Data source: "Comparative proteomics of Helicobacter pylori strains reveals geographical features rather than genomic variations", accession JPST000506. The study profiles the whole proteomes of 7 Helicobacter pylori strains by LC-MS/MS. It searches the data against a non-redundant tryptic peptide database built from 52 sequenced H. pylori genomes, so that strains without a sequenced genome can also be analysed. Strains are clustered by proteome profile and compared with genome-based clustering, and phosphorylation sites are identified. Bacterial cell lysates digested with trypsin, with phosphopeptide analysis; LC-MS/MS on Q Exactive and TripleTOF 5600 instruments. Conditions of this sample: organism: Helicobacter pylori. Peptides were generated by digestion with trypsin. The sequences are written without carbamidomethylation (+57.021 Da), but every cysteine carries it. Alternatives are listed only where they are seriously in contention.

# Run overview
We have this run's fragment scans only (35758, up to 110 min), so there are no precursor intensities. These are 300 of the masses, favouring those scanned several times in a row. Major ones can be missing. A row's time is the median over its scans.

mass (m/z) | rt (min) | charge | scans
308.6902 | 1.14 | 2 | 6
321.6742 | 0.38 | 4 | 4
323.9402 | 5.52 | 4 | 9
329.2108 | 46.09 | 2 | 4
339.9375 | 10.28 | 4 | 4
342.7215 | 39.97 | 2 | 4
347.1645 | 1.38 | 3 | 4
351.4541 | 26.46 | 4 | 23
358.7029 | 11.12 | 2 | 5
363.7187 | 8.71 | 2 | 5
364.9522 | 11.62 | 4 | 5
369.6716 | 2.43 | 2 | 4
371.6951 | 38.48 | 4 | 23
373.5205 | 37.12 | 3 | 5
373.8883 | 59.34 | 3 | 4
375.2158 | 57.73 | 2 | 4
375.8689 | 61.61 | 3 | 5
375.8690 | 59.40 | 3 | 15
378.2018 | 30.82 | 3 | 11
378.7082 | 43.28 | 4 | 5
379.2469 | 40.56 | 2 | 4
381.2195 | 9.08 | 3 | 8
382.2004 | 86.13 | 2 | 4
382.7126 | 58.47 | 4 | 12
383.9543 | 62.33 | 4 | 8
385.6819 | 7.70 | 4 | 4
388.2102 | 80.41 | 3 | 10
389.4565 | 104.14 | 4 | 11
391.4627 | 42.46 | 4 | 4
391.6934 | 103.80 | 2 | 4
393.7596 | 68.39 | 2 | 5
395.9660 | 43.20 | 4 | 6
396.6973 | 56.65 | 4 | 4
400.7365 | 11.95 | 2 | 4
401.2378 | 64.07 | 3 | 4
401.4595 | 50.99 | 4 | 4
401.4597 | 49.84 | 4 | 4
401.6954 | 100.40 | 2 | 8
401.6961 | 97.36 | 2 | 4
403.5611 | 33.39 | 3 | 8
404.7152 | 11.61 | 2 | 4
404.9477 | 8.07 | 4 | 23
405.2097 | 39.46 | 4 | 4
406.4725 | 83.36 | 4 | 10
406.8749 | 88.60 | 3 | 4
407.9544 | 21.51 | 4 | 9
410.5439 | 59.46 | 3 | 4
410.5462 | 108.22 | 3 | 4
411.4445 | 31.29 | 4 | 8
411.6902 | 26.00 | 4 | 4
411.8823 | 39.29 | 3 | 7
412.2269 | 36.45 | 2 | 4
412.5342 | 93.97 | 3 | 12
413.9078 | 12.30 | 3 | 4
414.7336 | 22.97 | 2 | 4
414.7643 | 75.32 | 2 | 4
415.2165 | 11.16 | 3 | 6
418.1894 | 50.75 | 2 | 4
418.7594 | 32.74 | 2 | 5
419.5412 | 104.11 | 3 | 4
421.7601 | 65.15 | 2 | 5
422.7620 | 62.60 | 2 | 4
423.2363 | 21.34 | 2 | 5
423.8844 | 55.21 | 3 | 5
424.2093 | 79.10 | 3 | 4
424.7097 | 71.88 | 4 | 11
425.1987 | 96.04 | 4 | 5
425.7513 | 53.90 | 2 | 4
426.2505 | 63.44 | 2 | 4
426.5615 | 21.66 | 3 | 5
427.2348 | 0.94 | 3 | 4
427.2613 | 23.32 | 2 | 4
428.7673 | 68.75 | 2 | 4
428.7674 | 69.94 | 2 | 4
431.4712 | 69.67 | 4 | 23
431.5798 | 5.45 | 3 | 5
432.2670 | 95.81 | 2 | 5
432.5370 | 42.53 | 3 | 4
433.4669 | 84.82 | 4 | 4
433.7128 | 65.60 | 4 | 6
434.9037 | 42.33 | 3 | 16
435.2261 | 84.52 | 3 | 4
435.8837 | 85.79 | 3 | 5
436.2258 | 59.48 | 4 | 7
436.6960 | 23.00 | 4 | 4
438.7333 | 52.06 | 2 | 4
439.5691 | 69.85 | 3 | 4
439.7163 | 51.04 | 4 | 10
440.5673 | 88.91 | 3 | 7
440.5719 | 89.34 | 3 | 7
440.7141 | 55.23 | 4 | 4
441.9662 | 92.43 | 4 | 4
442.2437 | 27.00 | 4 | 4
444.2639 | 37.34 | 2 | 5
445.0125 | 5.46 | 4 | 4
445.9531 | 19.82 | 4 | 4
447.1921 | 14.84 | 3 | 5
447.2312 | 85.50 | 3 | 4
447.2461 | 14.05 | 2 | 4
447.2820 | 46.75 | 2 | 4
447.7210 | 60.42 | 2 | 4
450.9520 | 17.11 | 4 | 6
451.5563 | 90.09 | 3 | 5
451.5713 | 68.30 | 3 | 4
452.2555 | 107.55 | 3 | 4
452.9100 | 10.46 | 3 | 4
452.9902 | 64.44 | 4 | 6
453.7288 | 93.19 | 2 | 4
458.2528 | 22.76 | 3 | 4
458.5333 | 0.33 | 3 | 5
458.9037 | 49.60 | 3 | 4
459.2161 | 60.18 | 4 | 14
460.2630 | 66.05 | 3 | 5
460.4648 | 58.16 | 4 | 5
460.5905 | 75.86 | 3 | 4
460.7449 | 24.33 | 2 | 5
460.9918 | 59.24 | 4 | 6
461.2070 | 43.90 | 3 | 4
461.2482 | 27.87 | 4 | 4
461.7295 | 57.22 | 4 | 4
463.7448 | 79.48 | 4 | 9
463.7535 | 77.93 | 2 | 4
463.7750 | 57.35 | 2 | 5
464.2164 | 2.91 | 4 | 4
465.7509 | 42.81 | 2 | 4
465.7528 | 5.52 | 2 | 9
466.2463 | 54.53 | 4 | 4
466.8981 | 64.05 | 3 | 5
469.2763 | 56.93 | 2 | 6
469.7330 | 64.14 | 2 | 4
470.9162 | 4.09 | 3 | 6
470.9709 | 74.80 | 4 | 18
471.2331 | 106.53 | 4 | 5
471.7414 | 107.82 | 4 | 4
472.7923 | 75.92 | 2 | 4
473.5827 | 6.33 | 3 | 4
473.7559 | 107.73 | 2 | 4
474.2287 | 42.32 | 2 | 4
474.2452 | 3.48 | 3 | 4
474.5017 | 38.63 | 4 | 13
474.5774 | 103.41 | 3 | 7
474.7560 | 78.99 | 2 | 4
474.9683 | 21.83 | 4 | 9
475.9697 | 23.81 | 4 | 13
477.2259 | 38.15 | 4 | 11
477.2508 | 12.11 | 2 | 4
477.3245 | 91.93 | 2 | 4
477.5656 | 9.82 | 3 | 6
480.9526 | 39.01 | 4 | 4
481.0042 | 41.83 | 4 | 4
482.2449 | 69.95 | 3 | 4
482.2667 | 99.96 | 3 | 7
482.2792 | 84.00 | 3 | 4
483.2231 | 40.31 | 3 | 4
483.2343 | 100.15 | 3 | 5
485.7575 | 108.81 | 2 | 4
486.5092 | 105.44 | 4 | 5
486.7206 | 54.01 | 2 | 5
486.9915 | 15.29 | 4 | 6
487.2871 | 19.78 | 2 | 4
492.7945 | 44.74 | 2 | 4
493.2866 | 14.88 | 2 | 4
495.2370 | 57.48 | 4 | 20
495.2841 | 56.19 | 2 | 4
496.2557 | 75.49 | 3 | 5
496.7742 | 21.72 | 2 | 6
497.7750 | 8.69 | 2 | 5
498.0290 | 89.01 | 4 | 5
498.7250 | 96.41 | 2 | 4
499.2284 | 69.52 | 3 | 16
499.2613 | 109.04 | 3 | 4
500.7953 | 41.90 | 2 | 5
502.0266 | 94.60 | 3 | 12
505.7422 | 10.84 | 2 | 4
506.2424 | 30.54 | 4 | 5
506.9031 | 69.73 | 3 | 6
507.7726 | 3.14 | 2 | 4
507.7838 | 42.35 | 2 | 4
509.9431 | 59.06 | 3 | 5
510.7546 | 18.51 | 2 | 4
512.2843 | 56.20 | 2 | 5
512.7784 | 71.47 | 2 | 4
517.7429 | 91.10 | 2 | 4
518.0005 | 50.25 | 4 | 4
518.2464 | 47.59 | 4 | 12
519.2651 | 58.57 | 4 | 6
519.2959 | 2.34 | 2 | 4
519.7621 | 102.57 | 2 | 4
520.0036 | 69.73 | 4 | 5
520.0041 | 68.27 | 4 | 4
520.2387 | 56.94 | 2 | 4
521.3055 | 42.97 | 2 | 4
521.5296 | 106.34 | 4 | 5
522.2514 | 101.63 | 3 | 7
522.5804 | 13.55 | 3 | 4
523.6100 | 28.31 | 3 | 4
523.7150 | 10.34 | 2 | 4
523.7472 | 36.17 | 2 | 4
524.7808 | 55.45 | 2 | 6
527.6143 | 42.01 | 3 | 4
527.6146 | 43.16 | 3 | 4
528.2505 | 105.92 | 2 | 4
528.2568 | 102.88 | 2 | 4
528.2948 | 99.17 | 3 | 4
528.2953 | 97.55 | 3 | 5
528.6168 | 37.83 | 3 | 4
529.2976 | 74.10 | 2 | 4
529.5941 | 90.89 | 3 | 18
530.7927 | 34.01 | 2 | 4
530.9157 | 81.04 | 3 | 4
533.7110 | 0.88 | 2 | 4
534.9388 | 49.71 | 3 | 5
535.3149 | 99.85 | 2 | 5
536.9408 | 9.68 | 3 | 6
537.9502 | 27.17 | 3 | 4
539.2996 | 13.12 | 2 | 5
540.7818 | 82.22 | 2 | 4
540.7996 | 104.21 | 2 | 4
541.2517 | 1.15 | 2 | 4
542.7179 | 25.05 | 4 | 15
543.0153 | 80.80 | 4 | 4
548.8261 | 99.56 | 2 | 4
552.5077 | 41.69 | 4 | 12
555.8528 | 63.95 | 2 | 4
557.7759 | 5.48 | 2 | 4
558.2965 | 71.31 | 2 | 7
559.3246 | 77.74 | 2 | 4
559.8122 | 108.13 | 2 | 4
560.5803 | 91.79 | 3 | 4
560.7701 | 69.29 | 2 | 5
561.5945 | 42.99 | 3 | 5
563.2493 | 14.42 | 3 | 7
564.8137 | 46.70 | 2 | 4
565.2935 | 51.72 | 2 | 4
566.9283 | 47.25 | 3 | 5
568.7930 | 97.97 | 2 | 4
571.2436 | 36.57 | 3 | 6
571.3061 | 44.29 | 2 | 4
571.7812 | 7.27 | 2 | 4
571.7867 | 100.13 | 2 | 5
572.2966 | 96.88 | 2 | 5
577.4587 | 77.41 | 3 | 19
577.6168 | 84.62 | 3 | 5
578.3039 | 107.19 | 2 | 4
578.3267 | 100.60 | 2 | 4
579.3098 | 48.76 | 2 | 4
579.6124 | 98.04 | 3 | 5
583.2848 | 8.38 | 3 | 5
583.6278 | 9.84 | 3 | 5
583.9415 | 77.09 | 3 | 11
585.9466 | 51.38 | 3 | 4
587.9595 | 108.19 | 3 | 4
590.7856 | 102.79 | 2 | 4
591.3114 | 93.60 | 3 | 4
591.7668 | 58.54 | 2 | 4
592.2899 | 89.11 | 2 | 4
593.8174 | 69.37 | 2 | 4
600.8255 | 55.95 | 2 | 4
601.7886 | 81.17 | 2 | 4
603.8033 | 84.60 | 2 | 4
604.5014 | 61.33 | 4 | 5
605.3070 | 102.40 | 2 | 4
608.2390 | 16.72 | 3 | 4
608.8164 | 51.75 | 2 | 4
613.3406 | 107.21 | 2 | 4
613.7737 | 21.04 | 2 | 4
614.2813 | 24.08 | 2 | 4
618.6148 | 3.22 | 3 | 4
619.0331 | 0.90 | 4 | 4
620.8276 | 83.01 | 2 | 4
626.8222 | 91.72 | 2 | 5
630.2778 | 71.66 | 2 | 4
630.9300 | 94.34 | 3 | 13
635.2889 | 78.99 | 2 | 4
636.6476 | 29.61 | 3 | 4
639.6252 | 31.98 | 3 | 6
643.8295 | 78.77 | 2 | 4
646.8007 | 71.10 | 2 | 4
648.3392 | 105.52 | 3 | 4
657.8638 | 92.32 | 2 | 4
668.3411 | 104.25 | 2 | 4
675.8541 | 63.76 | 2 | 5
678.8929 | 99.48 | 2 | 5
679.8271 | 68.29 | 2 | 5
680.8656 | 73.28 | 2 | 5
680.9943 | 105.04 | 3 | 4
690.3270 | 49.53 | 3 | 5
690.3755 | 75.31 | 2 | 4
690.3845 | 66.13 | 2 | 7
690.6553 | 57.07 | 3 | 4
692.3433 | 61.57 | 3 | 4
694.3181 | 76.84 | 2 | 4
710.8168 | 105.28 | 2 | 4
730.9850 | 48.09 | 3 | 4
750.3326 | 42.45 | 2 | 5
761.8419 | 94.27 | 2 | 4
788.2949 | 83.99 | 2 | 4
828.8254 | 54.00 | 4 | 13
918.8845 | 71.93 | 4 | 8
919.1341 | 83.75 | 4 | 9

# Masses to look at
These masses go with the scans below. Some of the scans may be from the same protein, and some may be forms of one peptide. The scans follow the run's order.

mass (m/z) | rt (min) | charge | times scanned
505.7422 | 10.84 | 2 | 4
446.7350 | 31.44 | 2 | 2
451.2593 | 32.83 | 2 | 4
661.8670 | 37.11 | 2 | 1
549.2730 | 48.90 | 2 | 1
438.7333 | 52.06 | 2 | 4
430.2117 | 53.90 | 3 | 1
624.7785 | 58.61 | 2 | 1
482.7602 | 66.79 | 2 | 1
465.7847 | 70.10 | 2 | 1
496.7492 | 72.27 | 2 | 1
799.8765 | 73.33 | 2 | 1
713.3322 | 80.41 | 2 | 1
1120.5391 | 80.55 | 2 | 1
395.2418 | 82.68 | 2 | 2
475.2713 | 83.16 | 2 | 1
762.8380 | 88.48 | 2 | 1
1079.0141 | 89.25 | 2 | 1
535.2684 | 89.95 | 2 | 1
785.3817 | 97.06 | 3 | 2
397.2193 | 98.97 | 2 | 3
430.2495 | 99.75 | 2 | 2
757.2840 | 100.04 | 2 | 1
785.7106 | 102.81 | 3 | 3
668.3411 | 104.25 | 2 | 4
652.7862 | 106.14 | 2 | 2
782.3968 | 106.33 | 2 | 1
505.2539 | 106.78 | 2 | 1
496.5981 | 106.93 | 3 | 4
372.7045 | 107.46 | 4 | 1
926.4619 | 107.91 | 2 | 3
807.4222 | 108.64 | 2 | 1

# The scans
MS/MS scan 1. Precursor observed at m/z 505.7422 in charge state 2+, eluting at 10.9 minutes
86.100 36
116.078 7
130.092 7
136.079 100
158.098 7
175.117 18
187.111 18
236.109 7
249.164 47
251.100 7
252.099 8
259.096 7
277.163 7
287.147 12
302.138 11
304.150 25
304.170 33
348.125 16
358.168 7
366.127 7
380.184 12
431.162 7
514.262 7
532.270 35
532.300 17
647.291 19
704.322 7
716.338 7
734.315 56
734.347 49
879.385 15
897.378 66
What it could be:
1. IYSDVEER: 99%
Assignments:
86.100 36 unassigned
116.078 7 unassigned
130.092 7 unassigned
136.079 100 unassigned
158.098 7 y1-NH3
175.117 18 y1
187.111 18 unassigned
236.109 7 unassigned
249.164 47 a2
251.100 7 YS internal
252.099 8 unassigned
259.096 7 EE internal
277.163 7 b2
287.147 12 unassigned
302.138 11 SDV internal
304.150 25 unassigned
304.170 33 y2
348.125 16 unassigned
358.168 7 unassigned
366.127 7 YSD internal
380.184 12 unassigned
431.162 7 unassigned
514.262 7 y4-H2O
532.270 35 y4
532.300 17 unassigned
647.291 19 y5
704.322 7 unassigned
716.338 7 y6-H2O
734.315 56 unassigned
734.347 49 y6
879.385 15 y7-H2O
897.378 66 y7

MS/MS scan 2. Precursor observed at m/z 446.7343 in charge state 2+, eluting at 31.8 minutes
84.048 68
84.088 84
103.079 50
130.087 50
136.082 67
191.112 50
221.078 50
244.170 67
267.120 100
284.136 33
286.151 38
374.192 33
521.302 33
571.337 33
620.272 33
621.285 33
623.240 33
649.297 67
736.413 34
What it could be:
1. ENKNYPK: 60%
2. something unlisted: 40%
Assignments:
84.048 68 unassigned
84.088 84 unassigned
103.079 50 unassigned
130.087 50 y1-NH3
136.082 67 unassigned
191.112 50 unassigned
221.078 50 unassigned
244.170 67 y2
267.120 100 unassigned
284.136 33 unassigned
286.151 38 unassigned
374.192 33 unassigned
521.302 33 unassigned
571.337 33 unassigned
620.272 33 unassigned
621.285 33 unassigned
623.240 33 unassigned
649.297 67 b5
736.413 34 unassigned

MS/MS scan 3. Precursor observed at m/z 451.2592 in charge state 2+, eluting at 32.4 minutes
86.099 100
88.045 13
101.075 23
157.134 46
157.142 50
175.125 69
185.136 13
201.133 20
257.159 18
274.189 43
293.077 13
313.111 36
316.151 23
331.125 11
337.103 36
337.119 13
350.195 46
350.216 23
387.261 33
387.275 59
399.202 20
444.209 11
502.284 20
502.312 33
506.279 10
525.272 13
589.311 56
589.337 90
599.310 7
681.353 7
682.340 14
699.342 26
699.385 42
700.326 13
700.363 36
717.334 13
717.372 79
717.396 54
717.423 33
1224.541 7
What it could be:
1. AIQSDIVR: 99%
Assignments:
86.099 100 immonium L/I
88.045 13 unassigned
101.075 23 immonium Q
157.134 46 a2
157.142 50 unassigned
175.125 69 y1
185.136 13 b2
201.133 20 unassigned
257.159 18 y2-NH3
274.189 43 y2
293.077 13 unassigned
313.111 36 unassigned
316.151 23 SDI internal
331.125 11 QSD internal
337.103 36 unassigned
337.119 13 unassigned
350.195 46 y6-H2O^2
350.216 23 unassigned
387.261 33 unassigned
387.275 59 y3
399.202 20 unassigned
444.209 11 IQSD internal
502.284 20 unassigned
502.312 33 y4
506.279 10 unassigned
525.272 13 unassigned
589.311 56 unassigned
589.337 90 y5
599.310 7 unassigned
681.353 7 unassigned
682.340 14 unassigned
699.342 26 unassigned
699.385 42 y6-H2O
700.326 13 unassigned
700.363 36 y6-NH3
717.334 13 unassigned
717.372 79 unassigned
717.396 54 y6
717.423 33 unassigned
1224.541 7 unassigned

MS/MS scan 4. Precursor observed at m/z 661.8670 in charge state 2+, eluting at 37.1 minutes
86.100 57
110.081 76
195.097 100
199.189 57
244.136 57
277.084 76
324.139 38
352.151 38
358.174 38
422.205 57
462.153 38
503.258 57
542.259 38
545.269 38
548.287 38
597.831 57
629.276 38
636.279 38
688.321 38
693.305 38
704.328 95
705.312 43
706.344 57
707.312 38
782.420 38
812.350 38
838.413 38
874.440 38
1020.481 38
What it could be: unidentified

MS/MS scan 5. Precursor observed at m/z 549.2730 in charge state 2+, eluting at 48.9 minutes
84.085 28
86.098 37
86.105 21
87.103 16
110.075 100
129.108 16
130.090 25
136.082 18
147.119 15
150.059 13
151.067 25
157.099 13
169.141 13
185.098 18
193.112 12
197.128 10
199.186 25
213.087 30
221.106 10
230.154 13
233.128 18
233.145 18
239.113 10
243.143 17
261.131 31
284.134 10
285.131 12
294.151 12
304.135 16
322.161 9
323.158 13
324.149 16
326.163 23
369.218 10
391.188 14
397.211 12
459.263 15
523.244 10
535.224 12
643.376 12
What it could be: unassigned

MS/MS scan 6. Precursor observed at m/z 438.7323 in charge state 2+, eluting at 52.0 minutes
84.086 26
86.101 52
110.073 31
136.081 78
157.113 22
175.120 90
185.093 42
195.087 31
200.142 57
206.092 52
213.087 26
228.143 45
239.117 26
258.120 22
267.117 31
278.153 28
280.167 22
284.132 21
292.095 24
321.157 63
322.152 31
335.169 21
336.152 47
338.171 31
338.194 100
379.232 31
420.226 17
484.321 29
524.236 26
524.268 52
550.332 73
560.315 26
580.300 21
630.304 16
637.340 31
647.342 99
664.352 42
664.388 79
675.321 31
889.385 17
What it could be:
1. DPNLVYR: 98%
Assignments:
84.086 26 unassigned
86.101 52 unassigned
110.073 31 unassigned
136.081 78 unassigned
157.113 22 y1-H2O
175.120 90 y1
185.093 42 a2
195.087 31 unassigned
200.142 57 unassigned
206.092 52 unassigned
213.087 26 b2
228.143 45 unassigned
239.117 26 unassigned
258.120 22 unassigned
267.117 31 unassigned
278.153 28 unassigned
280.167 22 unassigned
284.132 21 unassigned
292.095 24 unassigned
321.157 63 y2-NH3
322.152 31 unassigned
335.169 21 unassigned
336.152 47 unassigned
338.171 31 unassigned
338.194 100 y2
379.232 31 unassigned
420.226 17 y3-NH3
484.321 29 unassigned
524.236 26 unassigned
524.268 52 unassigned
550.332 73 y4
560.315 26 unassigned
580.300 21 unassigned
630.304 16 unassigned
637.340 31 unassigned
647.342 99 y5-NH3
664.352 42 unassigned
664.388 79 y5
675.321 31 unassigned
889.385 17 unassigned

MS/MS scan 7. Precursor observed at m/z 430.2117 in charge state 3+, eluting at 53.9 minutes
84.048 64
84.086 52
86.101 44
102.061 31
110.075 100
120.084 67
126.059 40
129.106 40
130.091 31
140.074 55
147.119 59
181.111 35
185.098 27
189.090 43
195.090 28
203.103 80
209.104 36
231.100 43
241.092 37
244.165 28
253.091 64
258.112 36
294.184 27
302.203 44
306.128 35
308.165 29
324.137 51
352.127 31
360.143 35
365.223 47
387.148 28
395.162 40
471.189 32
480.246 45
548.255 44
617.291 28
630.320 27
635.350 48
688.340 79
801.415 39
What it could be:
1. TEEQIAHDAFK: 99%
Assignments:
84.048 64 unassigned
84.086 52 unassigned
86.101 44 unassigned
102.061 31 unassigned
110.075 100 unassigned
120.084 67 unassigned
126.059 40 unassigned
129.106 40 unassigned
130.091 31 y1-NH3
140.074 55 unassigned
147.119 59 unassigned
181.111 35 unassigned
185.098 27 unassigned
189.090 43 unassigned
195.090 28 unassigned
203.103 80 a2
209.104 36 unassigned
231.100 43 b2
241.092 37 unassigned
244.165 28 unassigned
253.091 64 unassigned
258.112 36 unassigned
294.184 27 y2
302.203 44 unassigned
306.128 35 unassigned
308.165 29 unassigned
324.137 51 AHD internal
352.127 31 unassigned
360.143 35 b3
365.223 47 y3
387.148 28 EEQ internal
395.162 40 unassigned
471.189 32 b4-NH3
480.246 45 y4
548.255 44 unassigned
617.291 28 y5
630.320 27 unassigned
635.350 48 unassigned
688.340 79 y6
801.415 39 y7

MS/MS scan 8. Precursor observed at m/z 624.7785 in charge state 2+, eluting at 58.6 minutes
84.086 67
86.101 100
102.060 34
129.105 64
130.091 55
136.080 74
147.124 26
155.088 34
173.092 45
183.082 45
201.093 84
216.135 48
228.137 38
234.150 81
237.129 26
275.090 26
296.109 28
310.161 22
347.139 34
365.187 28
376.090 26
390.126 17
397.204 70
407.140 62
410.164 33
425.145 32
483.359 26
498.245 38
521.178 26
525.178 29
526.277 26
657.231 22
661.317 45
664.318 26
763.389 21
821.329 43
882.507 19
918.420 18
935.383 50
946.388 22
What it could be:
1. EALNCYTYSK: 99%
Assignments:
84.086 67 unassigned
86.101 100 unassigned
102.060 34 unassigned
129.105 64 unassigned
130.091 55 y1-NH3
136.080 74 unassigned
147.124 26 unassigned
155.088 34 unassigned
173.092 45 a2
183.082 45 b2-H2O
201.093 84 b2
216.135 48 y2-H2O
228.137 38 unassigned
234.150 81 y2
237.129 26 unassigned
275.090 26 unassigned
296.109 28 unassigned
310.161 22 unassigned
347.139 34 unassigned
365.187 28 unassigned
376.090 26 unassigned
390.126 17 unassigned
397.204 70 y3
407.140 62 CYT-H2O internal
410.164 33 unassigned
425.145 32 CYT internal
483.359 26 unassigned
498.245 38 y4
521.178 26 unassigned
525.178 29 unassigned
526.277 26 unassigned
657.231 22 unassigned
661.317 45 y5
664.318 26 unassigned
763.389 21 unassigned
821.329 43 y6
882.507 19 unassigned
918.420 18 unassigned
935.383 50 y7
946.388 22 unassigned

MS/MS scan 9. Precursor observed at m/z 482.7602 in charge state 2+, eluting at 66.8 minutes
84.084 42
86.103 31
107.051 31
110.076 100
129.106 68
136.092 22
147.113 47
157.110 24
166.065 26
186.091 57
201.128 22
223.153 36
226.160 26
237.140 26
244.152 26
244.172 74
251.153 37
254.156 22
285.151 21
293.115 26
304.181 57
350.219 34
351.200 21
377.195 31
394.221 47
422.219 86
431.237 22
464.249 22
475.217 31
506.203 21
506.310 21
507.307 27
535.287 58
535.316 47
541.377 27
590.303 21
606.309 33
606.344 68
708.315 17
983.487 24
What it could be: unassigned

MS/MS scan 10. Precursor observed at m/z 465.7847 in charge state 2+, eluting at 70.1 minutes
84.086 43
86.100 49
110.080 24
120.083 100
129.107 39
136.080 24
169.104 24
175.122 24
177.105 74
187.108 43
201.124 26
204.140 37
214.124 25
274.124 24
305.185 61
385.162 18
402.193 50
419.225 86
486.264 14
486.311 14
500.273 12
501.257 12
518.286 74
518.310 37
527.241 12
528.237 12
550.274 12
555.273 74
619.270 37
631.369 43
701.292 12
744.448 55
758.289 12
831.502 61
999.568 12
What it could be:
1. VSLIVNTGK: 99%
Assignments:
84.086 43 unassigned
86.100 49 unassigned
110.080 24 unassigned
120.083 100 unassigned
129.107 39 unassigned
136.080 24 unassigned
169.104 24 b2-H2O
175.122 24 unassigned
177.105 74 unassigned
187.108 43 b2
201.124 26 SL internal
204.140 37 y2
214.124 25 unassigned
274.124 24 unassigned
305.185 61 y3
385.162 18 unassigned
402.193 50 y4-NH3
419.225 86 y4
486.264 14 unassigned
486.311 14 unassigned
500.273 12 y5-H2O
501.257 12 y5-NH3
518.286 74 y5
518.310 37 unassigned
527.241 12 unassigned
528.237 12 unassigned
550.274 12 unassigned
555.273 74 unassigned
619.270 37 unassigned
631.369 43 y6
701.292 12 unassigned
744.448 55 y7
758.289 12 unassigned
831.502 61 y8
999.568 12 unassigned

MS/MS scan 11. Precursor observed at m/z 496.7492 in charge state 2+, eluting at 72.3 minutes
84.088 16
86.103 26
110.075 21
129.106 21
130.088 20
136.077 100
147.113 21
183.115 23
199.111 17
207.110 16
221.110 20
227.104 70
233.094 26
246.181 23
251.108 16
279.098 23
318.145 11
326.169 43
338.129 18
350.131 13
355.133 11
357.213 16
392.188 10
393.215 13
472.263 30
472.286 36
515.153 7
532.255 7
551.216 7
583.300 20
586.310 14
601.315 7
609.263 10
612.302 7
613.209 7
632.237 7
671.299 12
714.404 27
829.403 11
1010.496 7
What it could be:
1. YDIEPEVK: 99%
Assignments:
84.088 16 unassigned
86.103 26 unassigned
110.075 21 unassigned
129.106 21 unassigned
130.088 20 y1-NH3
136.077 100 immonium Y
147.113 21 y1
183.115 23 unassigned
199.111 17 EP-CO internal
207.110 16 unassigned
221.110 20 unassigned
227.104 70 EP internal
233.094 26 unassigned
246.181 23 y2
251.108 16 a2
279.098 23 b2
318.145 11 unassigned
326.169 43 PEV internal
338.129 18 unassigned
350.131 13 unassigned
355.133 11 unassigned
357.213 16 y3-H2O
392.188 10 b3
393.215 13 unassigned
472.263 30 unassigned
472.286 36 y4
515.153 7 unassigned
532.255 7 unassigned
551.216 7 unassigned
583.300 20 y5-H2O
586.310 14 unassigned
601.315 7 y5
609.263 10 unassigned
612.302 7 unassigned
613.209 7 unassigned
632.237 7 unassigned
671.299 12 unassigned
714.404 27 y6
829.403 11 y7
1010.496 7 unassigned

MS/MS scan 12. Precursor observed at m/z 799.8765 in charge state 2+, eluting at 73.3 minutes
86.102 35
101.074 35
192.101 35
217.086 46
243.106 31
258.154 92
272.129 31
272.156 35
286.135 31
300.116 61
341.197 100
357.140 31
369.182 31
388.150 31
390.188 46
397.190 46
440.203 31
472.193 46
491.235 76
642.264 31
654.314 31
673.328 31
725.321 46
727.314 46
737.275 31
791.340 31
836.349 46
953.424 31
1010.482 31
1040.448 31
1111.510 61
What it could be:
1. AVTSETGVEAYTDQK: 99%
Assignments:
86.102 35 unassigned
101.074 35 unassigned
192.101 35 unassigned
217.086 46 unassigned
243.106 31 unassigned
258.154 92 y2-NH3
272.129 31 unassigned
272.156 35 b3
286.135 31 GVE internal
300.116 61 unassigned
341.197 100 unassigned
357.140 31 unassigned
369.182 31 unassigned
388.150 31 unassigned
390.188 46 y3
397.190 46 unassigned
440.203 31 unassigned
472.193 46 unassigned
491.235 76 y4
642.264 31 unassigned
654.314 31 y5
673.328 31 unassigned
725.321 46 y6
727.314 46 unassigned
737.275 31 unassigned
791.340 31 precursor-NH3^2
836.349 46 y7-H2O
953.424 31 y8
1010.482 31 y9
1040.448 31 unassigned
1111.510 61 y10

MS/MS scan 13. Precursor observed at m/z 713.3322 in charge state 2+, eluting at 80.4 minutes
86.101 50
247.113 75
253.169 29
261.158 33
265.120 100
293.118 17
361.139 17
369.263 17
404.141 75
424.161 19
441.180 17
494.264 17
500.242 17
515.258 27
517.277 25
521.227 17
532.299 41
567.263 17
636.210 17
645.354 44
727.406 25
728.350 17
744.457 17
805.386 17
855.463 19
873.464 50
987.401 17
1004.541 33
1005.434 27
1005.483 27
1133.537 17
What it could be:
1. EYEMEVIRDNK: 99%
Assignments:
86.101 50 unassigned
247.113 75 unassigned
253.169 29 unassigned
261.158 33 y2
265.120 100 a2
293.118 17 b2
361.139 17 unassigned
369.263 17 VIR internal
404.141 75 b3-H2O
424.161 19 YEM internal
441.180 17 unassigned
494.264 17 y8-NH3^2
500.242 17 unassigned
515.258 27 y4-NH3
517.277 25 unassigned
521.227 17 unassigned
532.299 41 y4
567.263 17 y9^2
636.210 17 unassigned
645.354 44 y5
727.406 25 y6-NH3
728.350 17 unassigned
744.457 17 y6
805.386 17 unassigned
855.463 19 y7-H2O
873.464 50 y7
987.401 17 unassigned
1004.541 33 y8
1005.434 27 unassigned
1005.483 27 unassigned
1133.537 17 y9

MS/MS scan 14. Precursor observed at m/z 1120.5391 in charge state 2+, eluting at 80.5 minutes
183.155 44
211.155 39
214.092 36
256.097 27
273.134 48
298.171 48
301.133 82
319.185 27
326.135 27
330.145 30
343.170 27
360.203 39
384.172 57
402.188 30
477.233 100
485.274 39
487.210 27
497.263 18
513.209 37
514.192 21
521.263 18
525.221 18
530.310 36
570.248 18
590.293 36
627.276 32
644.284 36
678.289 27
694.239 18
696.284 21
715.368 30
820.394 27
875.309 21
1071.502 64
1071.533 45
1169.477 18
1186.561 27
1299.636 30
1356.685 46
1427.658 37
What it could be:
1. PISGSAVNSAGIDNNQANAVQGR: 90%
Assignments:
183.155 44 a2
211.155 39 unassigned
214.092 36 unassigned
256.097 27 unassigned
273.134 48 unassigned
298.171 48 b3
301.133 82 unassigned
319.185 27 unassigned
326.135 27 unassigned
330.145 30 NSAG internal
343.170 27 y3-NH3
360.203 39 y3
384.172 57 unassigned
402.188 30 unassigned
477.233 100 unassigned
485.274 39 unassigned
487.210 27 unassigned
497.263 18 unassigned
513.209 37 unassigned
514.192 21 unassigned
521.263 18 unassigned
525.221 18 unassigned
530.310 36 y5
570.248 18 unassigned
590.293 36 unassigned
627.276 32 unassigned
644.284 36 unassigned
678.289 27 unassigned
694.239 18 unassigned
696.284 21 unassigned
715.368 30 y7
820.394 27 unassigned
875.309 21 unassigned
1071.502 64 unassigned
1071.533 45 y10
1169.477 18 unassigned
1186.561 27 y11
1299.636 30 y12
1356.685 46 y13
1427.658 37 y14

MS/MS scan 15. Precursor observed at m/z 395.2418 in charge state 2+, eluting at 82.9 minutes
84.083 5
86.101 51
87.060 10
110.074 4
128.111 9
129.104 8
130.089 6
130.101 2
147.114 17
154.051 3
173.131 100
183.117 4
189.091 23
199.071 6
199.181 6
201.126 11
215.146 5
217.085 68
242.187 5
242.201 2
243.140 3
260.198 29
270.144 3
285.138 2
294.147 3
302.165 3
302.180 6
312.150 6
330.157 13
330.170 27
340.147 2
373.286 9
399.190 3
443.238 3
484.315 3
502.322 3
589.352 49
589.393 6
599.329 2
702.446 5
What it could be:
1. SLSEIIK: 50%
2. SISEIIK: 50%
Assignments for the first candidate:
84.083 5 immonium K-NH3
86.101 51 unassigned
87.060 10 unassigned
110.074 4 unassigned
128.111 9 unassigned
129.104 8 y1-H2O
130.089 6 y1-NH3
130.101 2 unassigned
147.114 17 y1
154.051 3 unassigned
173.131 100 a2
183.117 4 b2-H2O
189.091 23 SE-CO internal
199.071 6 SE-H2O internal
199.181 6 unassigned
201.126 11 b2
215.146 5 unassigned
217.085 68 SE internal
242.187 5 y2-H2O
242.201 2 unassigned
243.140 3 EI internal
260.198 29 y2
270.144 3 b3-H2O
285.138 2 unassigned
294.147 3 unassigned
302.165 3 unassigned
302.180 6 unassigned
312.150 6 unassigned
330.157 13 unassigned
330.170 27 LSE internal
340.147 2 unassigned
373.286 9 y3
399.190 3 b4-H2O
443.238 3 unassigned
484.315 3 y4-H2O
502.322 3 y4
589.352 49 y5
589.393 6 unassigned
599.329 2 unassigned
702.446 5 y6

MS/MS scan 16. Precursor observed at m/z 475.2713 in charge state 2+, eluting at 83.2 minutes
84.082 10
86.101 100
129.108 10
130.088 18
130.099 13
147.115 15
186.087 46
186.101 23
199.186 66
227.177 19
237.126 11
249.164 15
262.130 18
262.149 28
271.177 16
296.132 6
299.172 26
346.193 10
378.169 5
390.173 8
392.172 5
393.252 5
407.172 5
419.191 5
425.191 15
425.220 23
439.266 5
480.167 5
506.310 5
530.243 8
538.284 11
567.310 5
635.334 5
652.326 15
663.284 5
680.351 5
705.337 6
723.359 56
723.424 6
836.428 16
What it could be:
1. LIANIYDK: 99%
Assignments:
84.082 10 immonium K-NH3
86.101 100 unassigned
129.108 10 unassigned
130.088 18 y1-NH3
130.099 13 unassigned
147.115 15 y1
186.087 46 unassigned
186.101 23 unassigned
199.186 66 a2
227.177 19 b2
237.126 11 unassigned
249.164 15 unassigned
262.130 18 unassigned
262.149 28 y2
271.177 16 unassigned
296.132 6 unassigned
299.172 26 IAN internal
346.193 10 unassigned
378.169 5 unassigned
390.173 8 unassigned
392.172 5 IYD internal
393.252 5 unassigned
407.172 5 unassigned
419.191 5 unassigned
425.191 15 y3
425.220 23 unassigned
439.266 5 unassigned
480.167 5 unassigned
506.310 5 unassigned
530.243 8 unassigned
538.284 11 y4
567.310 5 unassigned
635.334 5 unassigned
652.326 15 y5
663.284 5 unassigned
680.351 5 unassigned
705.337 6 y6-H2O
723.359 56 y6
723.424 6 unassigned
836.428 16 y7

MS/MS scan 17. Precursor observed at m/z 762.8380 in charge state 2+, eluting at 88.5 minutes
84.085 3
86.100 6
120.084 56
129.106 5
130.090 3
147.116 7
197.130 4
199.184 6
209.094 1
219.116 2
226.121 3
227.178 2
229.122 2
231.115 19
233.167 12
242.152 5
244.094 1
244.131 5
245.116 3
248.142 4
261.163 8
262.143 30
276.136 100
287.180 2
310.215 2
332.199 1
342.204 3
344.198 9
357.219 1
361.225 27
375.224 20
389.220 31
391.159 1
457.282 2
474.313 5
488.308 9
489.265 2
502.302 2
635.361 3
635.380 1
What it could be:
1. ELCDELGM[+15.9949]ANIDK isolated at M+1: 80%
2. something unlisted: 20%
Assignments:
84.085 3 unassigned
86.100 6 unassigned
120.084 56 unassigned
129.106 5 y1-H2O
130.090 3 y1-NH3
147.116 7 y1
197.130 4 unassigned
199.184 6 unassigned
209.094 1 unassigned
219.116 2 unassigned
226.121 3 unassigned
227.178 2 unassigned
229.122 2 unassigned
231.115 19 unassigned
233.167 12 unassigned
242.152 5 unassigned
244.094 1 unassigned
244.131 5 y2-H2O
245.116 3 y2-NH3
248.142 4 unassigned
261.163 8 unassigned
262.143 30 y2
276.136 100 unassigned
287.180 2 unassigned
310.215 2 unassigned
332.199 1 unassigned
342.204 3 unassigned
344.198 9 unassigned
357.219 1 y3-H2O
361.225 27 unassigned
375.224 20 y3
389.220 31 unassigned
391.159 1 unassigned
457.282 2 unassigned
474.313 5 unassigned
488.308 9 unassigned
489.265 2 y4
502.302 2 unassigned
635.361 3 unassigned
635.380 1 unassigned

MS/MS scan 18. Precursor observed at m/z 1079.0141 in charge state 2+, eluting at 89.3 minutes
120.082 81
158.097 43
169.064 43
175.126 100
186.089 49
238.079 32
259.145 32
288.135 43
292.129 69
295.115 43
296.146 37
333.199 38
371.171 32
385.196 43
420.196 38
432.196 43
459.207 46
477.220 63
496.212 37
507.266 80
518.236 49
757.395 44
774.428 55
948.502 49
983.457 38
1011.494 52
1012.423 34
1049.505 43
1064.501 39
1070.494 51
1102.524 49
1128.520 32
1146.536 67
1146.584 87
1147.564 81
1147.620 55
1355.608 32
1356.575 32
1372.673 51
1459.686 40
What it could be:
1. GQSGFFGSSRPTSSPAVSSGTR: 90%
Assignments:
120.082 81 immonium F
158.097 43 a2
169.064 43 b2-NH3
175.126 100 y1
186.089 49 b2
238.079 32 unassigned
259.145 32 y2-NH3
288.135 43 unassigned
292.129 69 unassigned
295.115 43 unassigned
296.146 37 unassigned
333.199 38 y3
371.171 32 unassigned
385.196 43 unassigned
420.196 38 QSGF internal
432.196 43 unassigned
459.207 46 b5-H2O
477.220 63 b5
496.212 37 unassigned
507.266 80 y5
518.236 49 unassigned
757.395 44 y8-NH3
774.428 55 y8
948.502 49 y10
983.457 38 b21-NH3^2
1011.494 52 b10
1012.423 34 unassigned
1049.505 43 y11
1064.501 39 unassigned
1070.494 51 precursor-NH3^2
1102.524 49 unassigned
1128.520 32 unassigned
1146.536 67 unassigned
1146.584 87 y12
1147.564 81 unassigned
1147.620 55 unassigned
1355.608 32 unassigned
1356.575 32 unassigned
1372.673 51 y14-NH3
1459.686 40 y15-NH3

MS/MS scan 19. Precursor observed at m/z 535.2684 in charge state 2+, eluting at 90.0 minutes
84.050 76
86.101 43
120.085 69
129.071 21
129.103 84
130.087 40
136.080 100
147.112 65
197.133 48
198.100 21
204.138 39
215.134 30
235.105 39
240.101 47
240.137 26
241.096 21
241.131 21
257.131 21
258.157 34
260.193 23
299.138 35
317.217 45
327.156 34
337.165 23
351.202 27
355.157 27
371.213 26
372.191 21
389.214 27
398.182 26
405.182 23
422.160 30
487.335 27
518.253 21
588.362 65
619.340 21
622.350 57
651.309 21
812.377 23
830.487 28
What it could be:
1. SAVFFEQNK: 99%
Assignments:
84.050 76 unassigned
86.101 43 unassigned
120.085 69 unassigned
129.071 21 unassigned
129.103 84 y1-H2O
130.087 40 y1-NH3
136.080 100 unassigned
147.112 65 y1
197.133 48 unassigned
198.100 21 unassigned
204.138 39 unassigned
215.134 30 unassigned
235.105 39 unassigned
240.101 47 unassigned
240.137 26 b3-H2O
241.096 21 unassigned
241.131 21 unassigned
257.131 21 unassigned
258.157 34 unassigned
260.193 23 unassigned
299.138 35 unassigned
317.217 45 unassigned
327.156 34 unassigned
337.165 23 unassigned
351.202 27 unassigned
355.157 27 unassigned
371.213 26 unassigned
372.191 21 y3-NH3
389.214 27 y3
398.182 26 y6-NH3^2
405.182 23 unassigned
422.160 30 unassigned
487.335 27 unassigned
518.253 21 y4
588.362 65 unassigned
619.340 21 unassigned
622.350 57 unassigned
651.309 21 unassigned
812.377 23 y6
830.487 28 unassigned

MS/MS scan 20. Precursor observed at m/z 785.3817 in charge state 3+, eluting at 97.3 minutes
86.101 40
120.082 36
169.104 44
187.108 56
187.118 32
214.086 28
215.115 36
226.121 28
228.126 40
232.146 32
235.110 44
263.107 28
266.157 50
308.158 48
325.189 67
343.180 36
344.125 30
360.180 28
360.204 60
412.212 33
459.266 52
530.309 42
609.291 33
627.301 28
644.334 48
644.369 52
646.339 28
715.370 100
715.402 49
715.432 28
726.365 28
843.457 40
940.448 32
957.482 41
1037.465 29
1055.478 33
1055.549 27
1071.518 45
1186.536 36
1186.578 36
Compared with scan 14, this peptide measures about 114.06 Da heavier. The peaks in common include that scan's y3, y5, y7, y10 and y11.
What it could be:
1. NPISGSAVNSAGIDNNQANAVQGR: 99%
Assignments:
86.101 40 unassigned
120.082 36 unassigned
169.104 44 unassigned
187.108 56 unassigned
187.118 32 unassigned
214.086 28 unassigned
215.115 36 y2-NH3
226.121 28 unassigned
228.126 40 unassigned
232.146 32 y2
235.110 44 unassigned
263.107 28 unassigned
266.157 50 unassigned
308.158 48 b3-NH3
325.189 67 b3
343.180 36 y3-NH3
344.125 30 unassigned
360.180 28 unassigned
360.204 60 y3
412.212 33 b4
459.266 52 y4
530.309 42 y5
609.291 33 b7-H2O
627.301 28 b7
644.334 48 y6
644.369 52 unassigned
646.339 28 unassigned
715.370 100 y7
715.402 49 unassigned
715.432 28 unassigned
726.365 28 b8
843.457 40 y8
940.448 32 y9-NH3
957.482 41 y9
1037.465 29 b12-H2O
1055.478 33 b12
1055.549 27 unassigned
1071.518 45 y10
1186.536 36 y11
1186.578 36 unassigned

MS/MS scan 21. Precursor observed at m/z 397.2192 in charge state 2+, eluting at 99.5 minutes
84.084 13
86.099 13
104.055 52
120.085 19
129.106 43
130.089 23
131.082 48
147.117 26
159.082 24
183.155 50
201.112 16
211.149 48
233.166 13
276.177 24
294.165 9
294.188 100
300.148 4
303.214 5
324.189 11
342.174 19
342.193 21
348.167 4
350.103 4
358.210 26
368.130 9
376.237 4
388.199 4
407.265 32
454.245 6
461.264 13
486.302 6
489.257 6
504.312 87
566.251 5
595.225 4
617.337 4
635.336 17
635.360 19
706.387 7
What it could be:
1. SAMPIFK: 99%
Assignments:
84.084 13 immonium K-NH3
86.099 13 unassigned
104.055 52 immonium M
120.085 19 unassigned
129.106 43 y1-H2O
130.089 23 y1-NH3
131.082 48 a2
147.117 26 y1
159.082 24 b2
183.155 50 unassigned
201.112 16 unassigned
211.149 48 PI internal
233.166 13 unassigned
276.177 24 unassigned
294.165 9 unassigned
294.188 100 y2
300.148 4 unassigned
303.214 5 unassigned
324.189 11 unassigned
342.174 19 unassigned
342.193 21 unassigned
348.167 4 unassigned
350.103 4 unassigned
358.210 26 PIF internal
368.130 9 unassigned
376.237 4 unassigned
388.199 4 precursor-H2O^2
407.265 32 y3
454.245 6 unassigned
461.264 13 unassigned
486.302 6 y4-H2O
489.257 6 MPIF internal
504.312 87 y4
566.251 5 unassigned
595.225 4 unassigned
617.337 4 unassigned
635.336 17 unassigned
635.360 19 y5
706.387 7 y6

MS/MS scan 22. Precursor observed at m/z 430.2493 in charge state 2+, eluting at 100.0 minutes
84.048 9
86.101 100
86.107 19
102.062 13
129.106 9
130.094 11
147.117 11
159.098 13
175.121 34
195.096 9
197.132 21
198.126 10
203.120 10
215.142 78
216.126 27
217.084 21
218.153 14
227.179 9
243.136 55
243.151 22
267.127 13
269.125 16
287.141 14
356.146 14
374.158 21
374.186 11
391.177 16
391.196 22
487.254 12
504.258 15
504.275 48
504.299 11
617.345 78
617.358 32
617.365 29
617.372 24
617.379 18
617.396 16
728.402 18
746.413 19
What it could be:
1. LELLSER: 95%
Assignments:
84.048 9 immonium E-H2O
86.101 100 unassigned
86.107 19 unassigned
102.062 13 unassigned
129.106 9 unassigned
130.094 11 unassigned
147.117 11 unassigned
159.098 13 unassigned
175.121 34 y1
195.096 9 unassigned
197.132 21 unassigned
198.126 10 unassigned
203.120 10 unassigned
215.142 78 a2
216.126 27 unassigned
217.084 21 unassigned
218.153 14 unassigned
227.179 9 unassigned
243.136 55 b2
243.151 22 unassigned
267.127 13 unassigned
269.125 16 unassigned
287.141 14 y2-NH3
356.146 14 unassigned
374.158 21 unassigned
374.186 11 unassigned
391.177 16 unassigned
391.196 22 y3
487.254 12 y4-NH3
504.258 15 unassigned
504.275 48 y4
504.299 11 unassigned
617.345 78 unassigned
617.358 32 unassigned
617.365 29 y5
617.372 24 unassigned
617.379 18 unassigned
617.396 16 unassigned
728.402 18 y6-H2O
746.413 19 y6

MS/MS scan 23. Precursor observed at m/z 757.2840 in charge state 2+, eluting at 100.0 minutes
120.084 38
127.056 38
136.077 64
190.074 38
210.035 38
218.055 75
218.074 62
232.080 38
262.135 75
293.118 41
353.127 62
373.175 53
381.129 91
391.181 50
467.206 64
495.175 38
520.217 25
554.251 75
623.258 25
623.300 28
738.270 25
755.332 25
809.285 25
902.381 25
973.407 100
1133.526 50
What it could be:
1. CGYCAFNSYEN[+0.9840]K: 95%
Assignments:
120.084 38 unassigned
127.056 38 unassigned
136.077 64 immonium Y
190.074 38 unassigned
210.035 38 unassigned
218.055 75 b2
218.074 62 unassigned
232.080 38 unassigned
262.135 75 y2
293.118 41 unassigned
353.127 62 a3
373.175 53 y3-H2O
381.129 91 b3
391.181 50 y3
467.206 64 unassigned
495.175 38 SYEN[+0.9840] internal
520.217 25 unassigned
554.251 75 y4
623.258 25 y5-H2O
623.300 28 unassigned
738.270 25 y6-NH3
755.332 25 y6
809.285 25 unassigned
902.381 25 y7
973.407 100 y8
1133.526 50 unassigned

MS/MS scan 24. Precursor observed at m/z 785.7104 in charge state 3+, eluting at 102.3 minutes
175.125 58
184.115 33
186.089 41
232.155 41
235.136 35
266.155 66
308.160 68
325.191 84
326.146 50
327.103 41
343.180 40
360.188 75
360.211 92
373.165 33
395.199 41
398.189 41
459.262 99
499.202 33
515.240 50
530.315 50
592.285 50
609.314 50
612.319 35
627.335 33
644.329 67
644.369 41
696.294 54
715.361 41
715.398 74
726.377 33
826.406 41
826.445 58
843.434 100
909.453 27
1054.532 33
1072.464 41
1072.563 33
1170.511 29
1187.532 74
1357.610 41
Relative to scan 20, the neutral mass is about 0.99 Da heavier. Recurring here: scan 20's b3, b8, y4, y5 and y6. Moved by the same mass: scan 20's y11 to 1187.53.
What it could be:
1. NPISGSAVNSAGIDNN[+0.9840]QANAVQGR: 70%
2. NPISGSAVNSAGIDN[+0.9840]NQANAVQGR: 25%
Assignments for the first candidate:
175.125 58 y1
184.115 33 unassigned
186.089 41 AN internal
232.155 41 unassigned
235.136 35 unassigned
266.155 66 unassigned
308.160 68 b3-NH3
325.191 84 b3
326.146 50 unassigned
327.103 41 unassigned
343.180 40 y3-NH3
360.188 75 y3
360.211 92 unassigned
373.165 33 unassigned
395.199 41 b4-NH3
398.189 41 unassigned
459.262 99 y4
499.202 33 unassigned
515.240 50 unassigned
530.315 50 y5
592.285 50 unassigned
609.314 50 b7-H2O
612.319 35 unassigned
627.335 33 y6-NH3
644.329 67 y6
644.369 41 unassigned
696.294 54 unassigned
715.361 41 unassigned
715.398 74 y7
726.377 33 b8
826.406 41 y8-NH3
826.445 58 unassigned
843.434 100 y8
909.453 27 b10-H2O
1054.532 33 unassigned
1072.464 41 unassigned
1072.563 33 y22^2
1170.511 29 y11-NH3
1187.532 74 y11
1357.610 41 y13

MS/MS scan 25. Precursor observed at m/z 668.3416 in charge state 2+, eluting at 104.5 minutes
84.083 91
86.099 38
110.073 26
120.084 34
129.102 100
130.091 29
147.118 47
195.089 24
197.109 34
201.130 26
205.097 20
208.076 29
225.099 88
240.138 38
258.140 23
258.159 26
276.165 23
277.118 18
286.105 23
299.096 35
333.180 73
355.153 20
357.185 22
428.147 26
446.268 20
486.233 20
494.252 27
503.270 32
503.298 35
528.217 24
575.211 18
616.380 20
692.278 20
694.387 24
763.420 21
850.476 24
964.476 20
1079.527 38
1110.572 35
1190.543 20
What it could be:
1. KQDNSFLGVAEK: 99%
Assignments:
84.083 91 immonium K-NH3
86.099 38 immonium L/I
110.073 26 unassigned
120.084 34 immonium F
129.102 100 y1-H2O
130.091 29 y1-NH3
147.118 47 y1
195.089 24 unassigned
197.109 34 unassigned
201.130 26 unassigned
205.097 20 unassigned
208.076 29 unassigned
225.099 88 unassigned
240.138 38 b2-NH3
258.140 23 y2-H2O
258.159 26 unassigned
276.165 23 y2
277.118 18 unassigned
286.105 23 unassigned
299.096 35 unassigned
333.180 73 unassigned
355.153 20 b3-NH3
357.185 22 GVAE internal
428.147 26 unassigned
446.268 20 y4
486.233 20 b4
494.252 27 unassigned
503.270 32 y5
503.298 35 unassigned
528.217 24 unassigned
575.211 18 unassigned
616.380 20 y6
692.278 20 unassigned
694.387 24 unassigned
763.420 21 y7
850.476 24 y8
964.476 20 y9
1079.527 38 y10
1110.572 35 unassigned
1190.543 20 y11-NH3

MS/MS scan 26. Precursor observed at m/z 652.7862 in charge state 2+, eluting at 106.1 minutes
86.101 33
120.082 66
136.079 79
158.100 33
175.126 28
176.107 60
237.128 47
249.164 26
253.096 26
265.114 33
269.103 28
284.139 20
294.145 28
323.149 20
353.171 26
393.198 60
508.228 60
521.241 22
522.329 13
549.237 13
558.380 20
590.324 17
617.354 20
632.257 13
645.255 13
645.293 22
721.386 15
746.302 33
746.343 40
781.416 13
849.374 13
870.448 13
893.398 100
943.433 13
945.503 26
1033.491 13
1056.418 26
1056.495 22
What it could be:
1. FTYFTHDMSR: 99%
Assignments:
86.101 33 unassigned
120.082 66 immonium F
136.079 79 immonium Y
158.100 33 y1-NH3
175.126 28 y1
176.107 60 unassigned
237.128 47 unassigned
249.164 26 unassigned
253.096 26 unassigned
265.114 33 unassigned
269.103 28 unassigned
284.139 20 unassigned
294.145 28 unassigned
323.149 20 y5^2
353.171 26 unassigned
393.198 60 y3
508.228 60 y4
521.241 22 unassigned
522.329 13 unassigned
549.237 13 unassigned
558.380 20 unassigned
590.324 17 unassigned
617.354 20 unassigned
632.257 13 unassigned
645.255 13 unassigned
645.293 22 y5
721.386 15 unassigned
746.302 33 unassigned
746.343 40 y6
781.416 13 unassigned
849.374 13 unassigned
870.448 13 unassigned
893.398 100 y7
943.433 13 unassigned
945.503 26 unassigned
1033.491 13 unassigned
1056.418 26 unassigned
1056.495 22 y8

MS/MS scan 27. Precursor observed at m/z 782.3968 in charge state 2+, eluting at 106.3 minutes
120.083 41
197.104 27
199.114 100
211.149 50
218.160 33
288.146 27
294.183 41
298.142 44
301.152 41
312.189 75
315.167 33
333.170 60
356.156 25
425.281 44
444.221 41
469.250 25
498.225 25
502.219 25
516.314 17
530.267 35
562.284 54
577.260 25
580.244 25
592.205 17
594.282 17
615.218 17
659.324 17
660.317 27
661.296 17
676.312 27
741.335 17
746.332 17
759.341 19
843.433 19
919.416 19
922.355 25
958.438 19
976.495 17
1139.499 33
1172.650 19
What it could be:
1. TPLLYGGSVNTQN[+0.9840]AK: 55%
2. TPLLYGGSVNTQ[+0.9840]NAK: 20%
3. something unlisted: 25%
Assignments for the first candidate:
120.083 41 unassigned
197.104 27 unassigned
199.114 100 b2
211.149 50 unassigned
218.160 33 unassigned
288.146 27 unassigned
294.183 41 b3-H2O
298.142 44 unassigned
301.152 41 SVN internal
312.189 75 b3
315.167 33 y3-H2O
333.170 60 y3
356.156 25 unassigned
425.281 44 b4
444.221 41 y4-NH3
469.250 25 unassigned
498.225 25 unassigned
502.219 25 unassigned
516.314 17 unassigned
530.267 35 unassigned
562.284 54 y5
577.260 25 unassigned
580.244 25 unassigned
592.205 17 unassigned
594.282 17 unassigned
615.218 17 unassigned
659.324 17 y6-NH3
660.317 27 unassigned
661.296 17 unassigned
676.312 27 y6
741.335 17 unassigned
746.332 17 unassigned
759.341 19 unassigned
843.433 19 unassigned
919.416 19 y9
922.355 25 unassigned
958.438 19 y10-H2O
976.495 17 y10
1139.499 33 y11
1172.650 19 unassigned

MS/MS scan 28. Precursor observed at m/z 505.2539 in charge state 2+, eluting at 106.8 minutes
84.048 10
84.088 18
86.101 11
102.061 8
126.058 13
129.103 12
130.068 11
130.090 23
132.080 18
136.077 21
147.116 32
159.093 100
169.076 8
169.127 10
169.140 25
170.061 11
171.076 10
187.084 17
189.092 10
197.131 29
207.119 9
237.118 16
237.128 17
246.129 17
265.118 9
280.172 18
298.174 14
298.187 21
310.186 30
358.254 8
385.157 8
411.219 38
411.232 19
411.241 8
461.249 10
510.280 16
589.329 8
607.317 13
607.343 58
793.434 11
What it could be:
1. EQKGGEFSK: 60%
2. something unlisted: 40%
Assignments:
84.048 10 unassigned
84.088 18 unassigned
86.101 11 unassigned
102.061 8 unassigned
126.058 13 unassigned
129.103 12 y1-H2O
130.068 11 unassigned
130.090 23 y1-NH3
132.080 18 unassigned
136.077 21 unassigned
147.116 32 y1
159.093 100 unassigned
169.076 8 unassigned
169.127 10 unassigned
169.140 25 unassigned
170.061 11 unassigned
171.076 10 unassigned
187.084 17 unassigned
189.092 10 unassigned
197.131 29 unassigned
207.119 9 unassigned
237.118 16 unassigned
237.128 17 unassigned
246.129 17 unassigned
265.118 9 unassigned
280.172 18 unassigned
298.174 14 unassigned
298.187 21 unassigned
310.186 30 unassigned
358.254 8 unassigned
385.157 8 unassigned
411.219 38 unassigned
411.232 19 unassigned
411.241 8 unassigned
461.249 10 unassigned
510.280 16 unassigned
589.329 8 unassigned
607.317 13 unassigned
607.343 58 unassigned
793.434 11 unassigned

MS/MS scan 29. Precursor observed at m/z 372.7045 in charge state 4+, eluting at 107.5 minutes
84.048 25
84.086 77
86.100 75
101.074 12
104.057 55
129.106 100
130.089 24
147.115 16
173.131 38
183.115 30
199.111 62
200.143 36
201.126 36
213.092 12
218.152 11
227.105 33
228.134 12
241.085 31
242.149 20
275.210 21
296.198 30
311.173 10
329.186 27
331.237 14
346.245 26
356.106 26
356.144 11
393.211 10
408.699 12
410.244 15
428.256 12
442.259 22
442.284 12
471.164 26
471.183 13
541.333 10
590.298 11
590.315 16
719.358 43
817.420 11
What it could be:
1. LSIQVMPEEDAKK: 90%
Assignments:
84.048 25 unassigned
84.086 77 unassigned
86.100 75 unassigned
101.074 12 immonium Q
104.057 55 unassigned
129.106 100 y1-H2O
130.089 24 y1-NH3
147.115 16 y1
173.131 38 a2
183.115 30 b2-H2O
199.111 62 unassigned
200.143 36 unassigned
201.126 36 b2
213.092 12 unassigned
218.152 11 unassigned
227.105 33 unassigned
228.134 12 unassigned
241.085 31 unassigned
242.149 20 unassigned
275.210 21 y2
296.198 30 b3-H2O
311.173 10 SIQ-H2O internal
329.186 27 SIQ internal
331.237 14 unassigned
346.245 26 y3
356.106 26 unassigned
356.144 11 PEE internal
393.211 10 unassigned
408.699 12 y7^2
410.244 15 unassigned
428.256 12 SIQV internal
442.259 22 b4
442.284 12 unassigned
471.164 26 unassigned
471.183 13 unassigned
541.333 10 b5
590.298 11 unassigned
590.315 16 y5
719.358 43 y6
817.420 11 unassigned

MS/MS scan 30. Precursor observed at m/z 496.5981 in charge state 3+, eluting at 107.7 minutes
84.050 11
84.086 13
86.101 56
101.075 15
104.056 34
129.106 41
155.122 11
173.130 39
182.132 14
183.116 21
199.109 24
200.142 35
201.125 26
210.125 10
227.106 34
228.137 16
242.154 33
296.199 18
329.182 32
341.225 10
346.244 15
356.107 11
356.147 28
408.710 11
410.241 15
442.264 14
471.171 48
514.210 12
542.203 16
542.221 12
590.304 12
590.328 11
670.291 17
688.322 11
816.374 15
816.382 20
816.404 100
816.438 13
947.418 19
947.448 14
The same neutral mass as scan 29, in a different charge state and at about the same time. Shared peaks include that scan's b2, b4, y3, y5 and y7^2.
What it could be:
1. LSIQVMPEEDAKK: 99%
Assignments:
84.050 11 unassigned
84.086 13 unassigned
86.101 56 unassigned
101.075 15 unassigned
104.056 34 unassigned
129.106 41 unassigned
155.122 11 unassigned
173.130 39 a2
182.132 14 unassigned
183.116 21 b2-H2O
199.109 24 unassigned
200.142 35 unassigned
201.125 26 b2
210.125 10 unassigned
227.106 34 unassigned
228.137 16 unassigned
242.154 33 unassigned
296.199 18 b3-H2O
329.182 32 SIQ internal
341.225 10 unassigned
346.244 15 y3
356.107 11 unassigned
356.147 28 PEE internal
408.710 11 y7^2
410.241 15 unassigned
442.264 14 b4
471.171 48 PEED internal
514.210 12 unassigned
542.203 16 PEEDA internal
542.221 12 unassigned
590.304 12 y5
590.328 11 unassigned
670.291 17 unassigned
688.322 11 unassigned
816.374 15 unassigned
816.382 20 unassigned
816.404 100 y7
816.438 13 unassigned
947.418 19 unassigned
947.448 14 y8

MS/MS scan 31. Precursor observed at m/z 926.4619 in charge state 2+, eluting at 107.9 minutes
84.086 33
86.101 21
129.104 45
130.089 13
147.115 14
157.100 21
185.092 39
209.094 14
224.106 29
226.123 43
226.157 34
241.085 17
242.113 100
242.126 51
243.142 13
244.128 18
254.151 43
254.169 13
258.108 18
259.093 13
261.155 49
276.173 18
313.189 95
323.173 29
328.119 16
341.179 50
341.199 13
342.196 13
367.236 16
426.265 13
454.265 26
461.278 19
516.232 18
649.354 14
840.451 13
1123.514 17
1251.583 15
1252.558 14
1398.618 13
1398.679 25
What it could be:
1. SPGVIFKEEESSTSLNK: 99%
Assignments:
84.086 33 unassigned
86.101 21 unassigned
129.104 45 y1-H2O
130.089 13 y1-NH3
147.115 14 y1
157.100 21 a2
185.092 39 b2
209.094 14 unassigned
224.106 29 b3-H2O
226.123 43 unassigned
226.157 34 unassigned
241.085 17 EE-H2O internal
242.113 100 b3
242.126 51 unassigned
243.142 13 y2-H2O
244.128 18 y2-NH3
254.151 43 PGV internal
254.169 13 unassigned
258.108 18 unassigned
259.093 13 EE internal
261.155 49 y2
276.173 18 FK internal
313.189 95 a4
323.173 29 b4-H2O
328.119 16 unassigned
341.179 50 b4
341.199 13 unassigned
342.196 13 unassigned
367.236 16 PGVI internal
426.265 13 a5
454.265 26 b5
461.278 19 y4
516.232 18 KEEE internal
649.354 14 y6
840.451 13 b8-H2O
1123.514 17 y10
1251.583 15 y11
1252.558 14 unassigned
1398.618 13 unassigned
1398.679 25 y12

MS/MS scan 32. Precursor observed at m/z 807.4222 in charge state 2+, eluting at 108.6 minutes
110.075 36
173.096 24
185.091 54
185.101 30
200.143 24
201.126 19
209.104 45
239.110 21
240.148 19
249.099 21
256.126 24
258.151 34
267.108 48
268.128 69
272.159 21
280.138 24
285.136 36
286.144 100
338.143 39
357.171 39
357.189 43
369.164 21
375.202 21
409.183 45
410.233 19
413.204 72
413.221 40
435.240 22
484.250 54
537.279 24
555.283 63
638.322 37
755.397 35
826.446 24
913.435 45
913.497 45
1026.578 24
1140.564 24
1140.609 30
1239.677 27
What it could be:
1. TTTAVNLSASLAAHEK: 99%
Assignments:
110.075 36 unassigned
173.096 24 TA internal
185.091 54 b2-H2O
185.101 30 unassigned
200.143 24 unassigned
201.126 19 LS internal
209.104 45 AH internal
239.110 21 unassigned
240.148 19 unassigned
249.099 21 HE-H2O internal
256.126 24 unassigned
258.151 34 y2-H2O
267.108 48 HE internal
268.128 69 unassigned
272.159 21 TAV internal
280.138 24 AAH internal
285.136 36 unassigned
286.144 100 b3-H2O
338.143 39 AHE internal
357.171 39 b4-H2O
357.189 43 unassigned
369.164 21 unassigned
375.202 21 b4
409.183 45 AAHE internal
410.233 19 unassigned
413.204 72 unassigned
413.221 40 y3
435.240 22 unassigned
484.250 54 y4
537.279 24 y5-H2O
555.283 63 y5
638.322 37 unassigned
755.397 35 y7
826.446 24 y8
913.435 45 unassigned
913.497 45 y9
1026.578 24 y10
1140.564 24 unassigned
1140.609 30 y11
1239.677 27 y12

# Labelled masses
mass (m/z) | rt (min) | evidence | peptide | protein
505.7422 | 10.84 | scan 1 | IYSDVEER | cheAY
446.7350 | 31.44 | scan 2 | ENKNYPK (uncertain) | Type I restriction enzyme endonuclease subunit (A0A4Y4WWB9), if the peptide is right
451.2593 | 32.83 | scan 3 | AIQSDIVR | flaA
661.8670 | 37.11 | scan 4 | unlabelled | -
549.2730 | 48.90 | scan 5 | unlabelled | -
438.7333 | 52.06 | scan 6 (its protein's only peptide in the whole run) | DPNLVYR | cobB (rests on one peptide)
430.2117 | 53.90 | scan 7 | TEEQIAHDAFK | Glycosyltransferase family 8 protein (A0AAE7P6K4)
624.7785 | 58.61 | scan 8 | EALNCYTYSK | flgS
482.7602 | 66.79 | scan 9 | unlabelled | -
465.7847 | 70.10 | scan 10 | VSLIVNTGK | a variant or close relative of TonB-dependent receptor family protein (A0A7K1NZE2)
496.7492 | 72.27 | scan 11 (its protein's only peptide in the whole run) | YDIEPEVK | minC (rests on one peptide)
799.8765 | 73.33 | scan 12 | AVTSETGVEAYTDQK | flaA
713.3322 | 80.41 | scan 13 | EYEMEVIRDNK | a variant or close relative of carB
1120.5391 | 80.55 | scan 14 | PISGSAVNSAGIDNNQANAVQGR | Outer membrane protein (A0AAE5U887)
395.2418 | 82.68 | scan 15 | SLSEIIK (I or L uncertain) | rpoBC
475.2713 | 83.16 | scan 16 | LIANIYDK | pbp1
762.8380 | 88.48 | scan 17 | ELCDELGM[+15.9949]ANIDK isolated at M+1 (uncertain) | -
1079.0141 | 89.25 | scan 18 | GQSGFFGSSRPTSSPAVSSGTR | UPF0323 lipoprotein HG562_01420 (A0AAE7P620)
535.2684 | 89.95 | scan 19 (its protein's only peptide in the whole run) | SAVFFEQNK | 16S rRNA (Guanine(966)-N(2))-methyltransferase RsmD (A0A4Y4XI91) (rests on one peptide)
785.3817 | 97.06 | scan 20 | NPISGSAVNSAGIDNNQANAVQGR | Outer membrane protein (A0AAE5U887)
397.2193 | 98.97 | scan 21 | SAMPIFK | a variant or close relative of tpiA
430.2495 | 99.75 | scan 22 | LELLSER | Flagellar protein FlaG (A0AAE7P6Z0)
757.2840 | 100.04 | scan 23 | CGYCAFNSYEN[+0.9840]K | Heme chaperone HemW (A0AB37UYU3)
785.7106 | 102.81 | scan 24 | NPISGSAVNSAGIDNN[+0.9840]QANAVQGR (site uncertain) | Outer membrane protein (A0AAE5U887)
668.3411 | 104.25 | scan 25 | KQDNSFLGVAEK | hcpE
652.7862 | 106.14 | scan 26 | FTYFTHDMSR | TonB-dependent receptor family protein (A0A7K1P0Z6)
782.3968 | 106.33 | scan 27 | TPLLYGGSVNTQN[+0.9840]AK (uncertain) | tpiA, if the peptide is right
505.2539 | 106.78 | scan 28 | EQKGGEFSK (uncertain) | fliE, if the peptide is right
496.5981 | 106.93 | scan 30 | LSIQVMPEEDAKK | katA
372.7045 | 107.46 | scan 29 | LSIQVMPEEDAKK | katA
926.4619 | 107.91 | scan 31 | SPGVIFKEEESSTSLNK | rpoBC
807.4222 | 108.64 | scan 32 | TTTAVNLSASLAAHEK | a variant or close relative of ParA family protein (A0A1Q2PBS4)

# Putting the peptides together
- Scans 3 and 12: 2 peptides of Flagellin A (flaA, P0A0S1). These scans cover residues 111-118 and 280-294 of its 510 residues.
- Scans 14, 20 and 24: 2 peptides of Outer membrane protein (BB406_06475, A0AAE5U887). These scans cover residues 281-304 of its 517 residues.
- Scans 15 and 31: 2 peptides of Bifunctional DNA-directed RNA polymerase subunit beta-beta' (rpoBC, O25806). These scans cover residues 155-171 and 1715-1721 of its 2890 residues.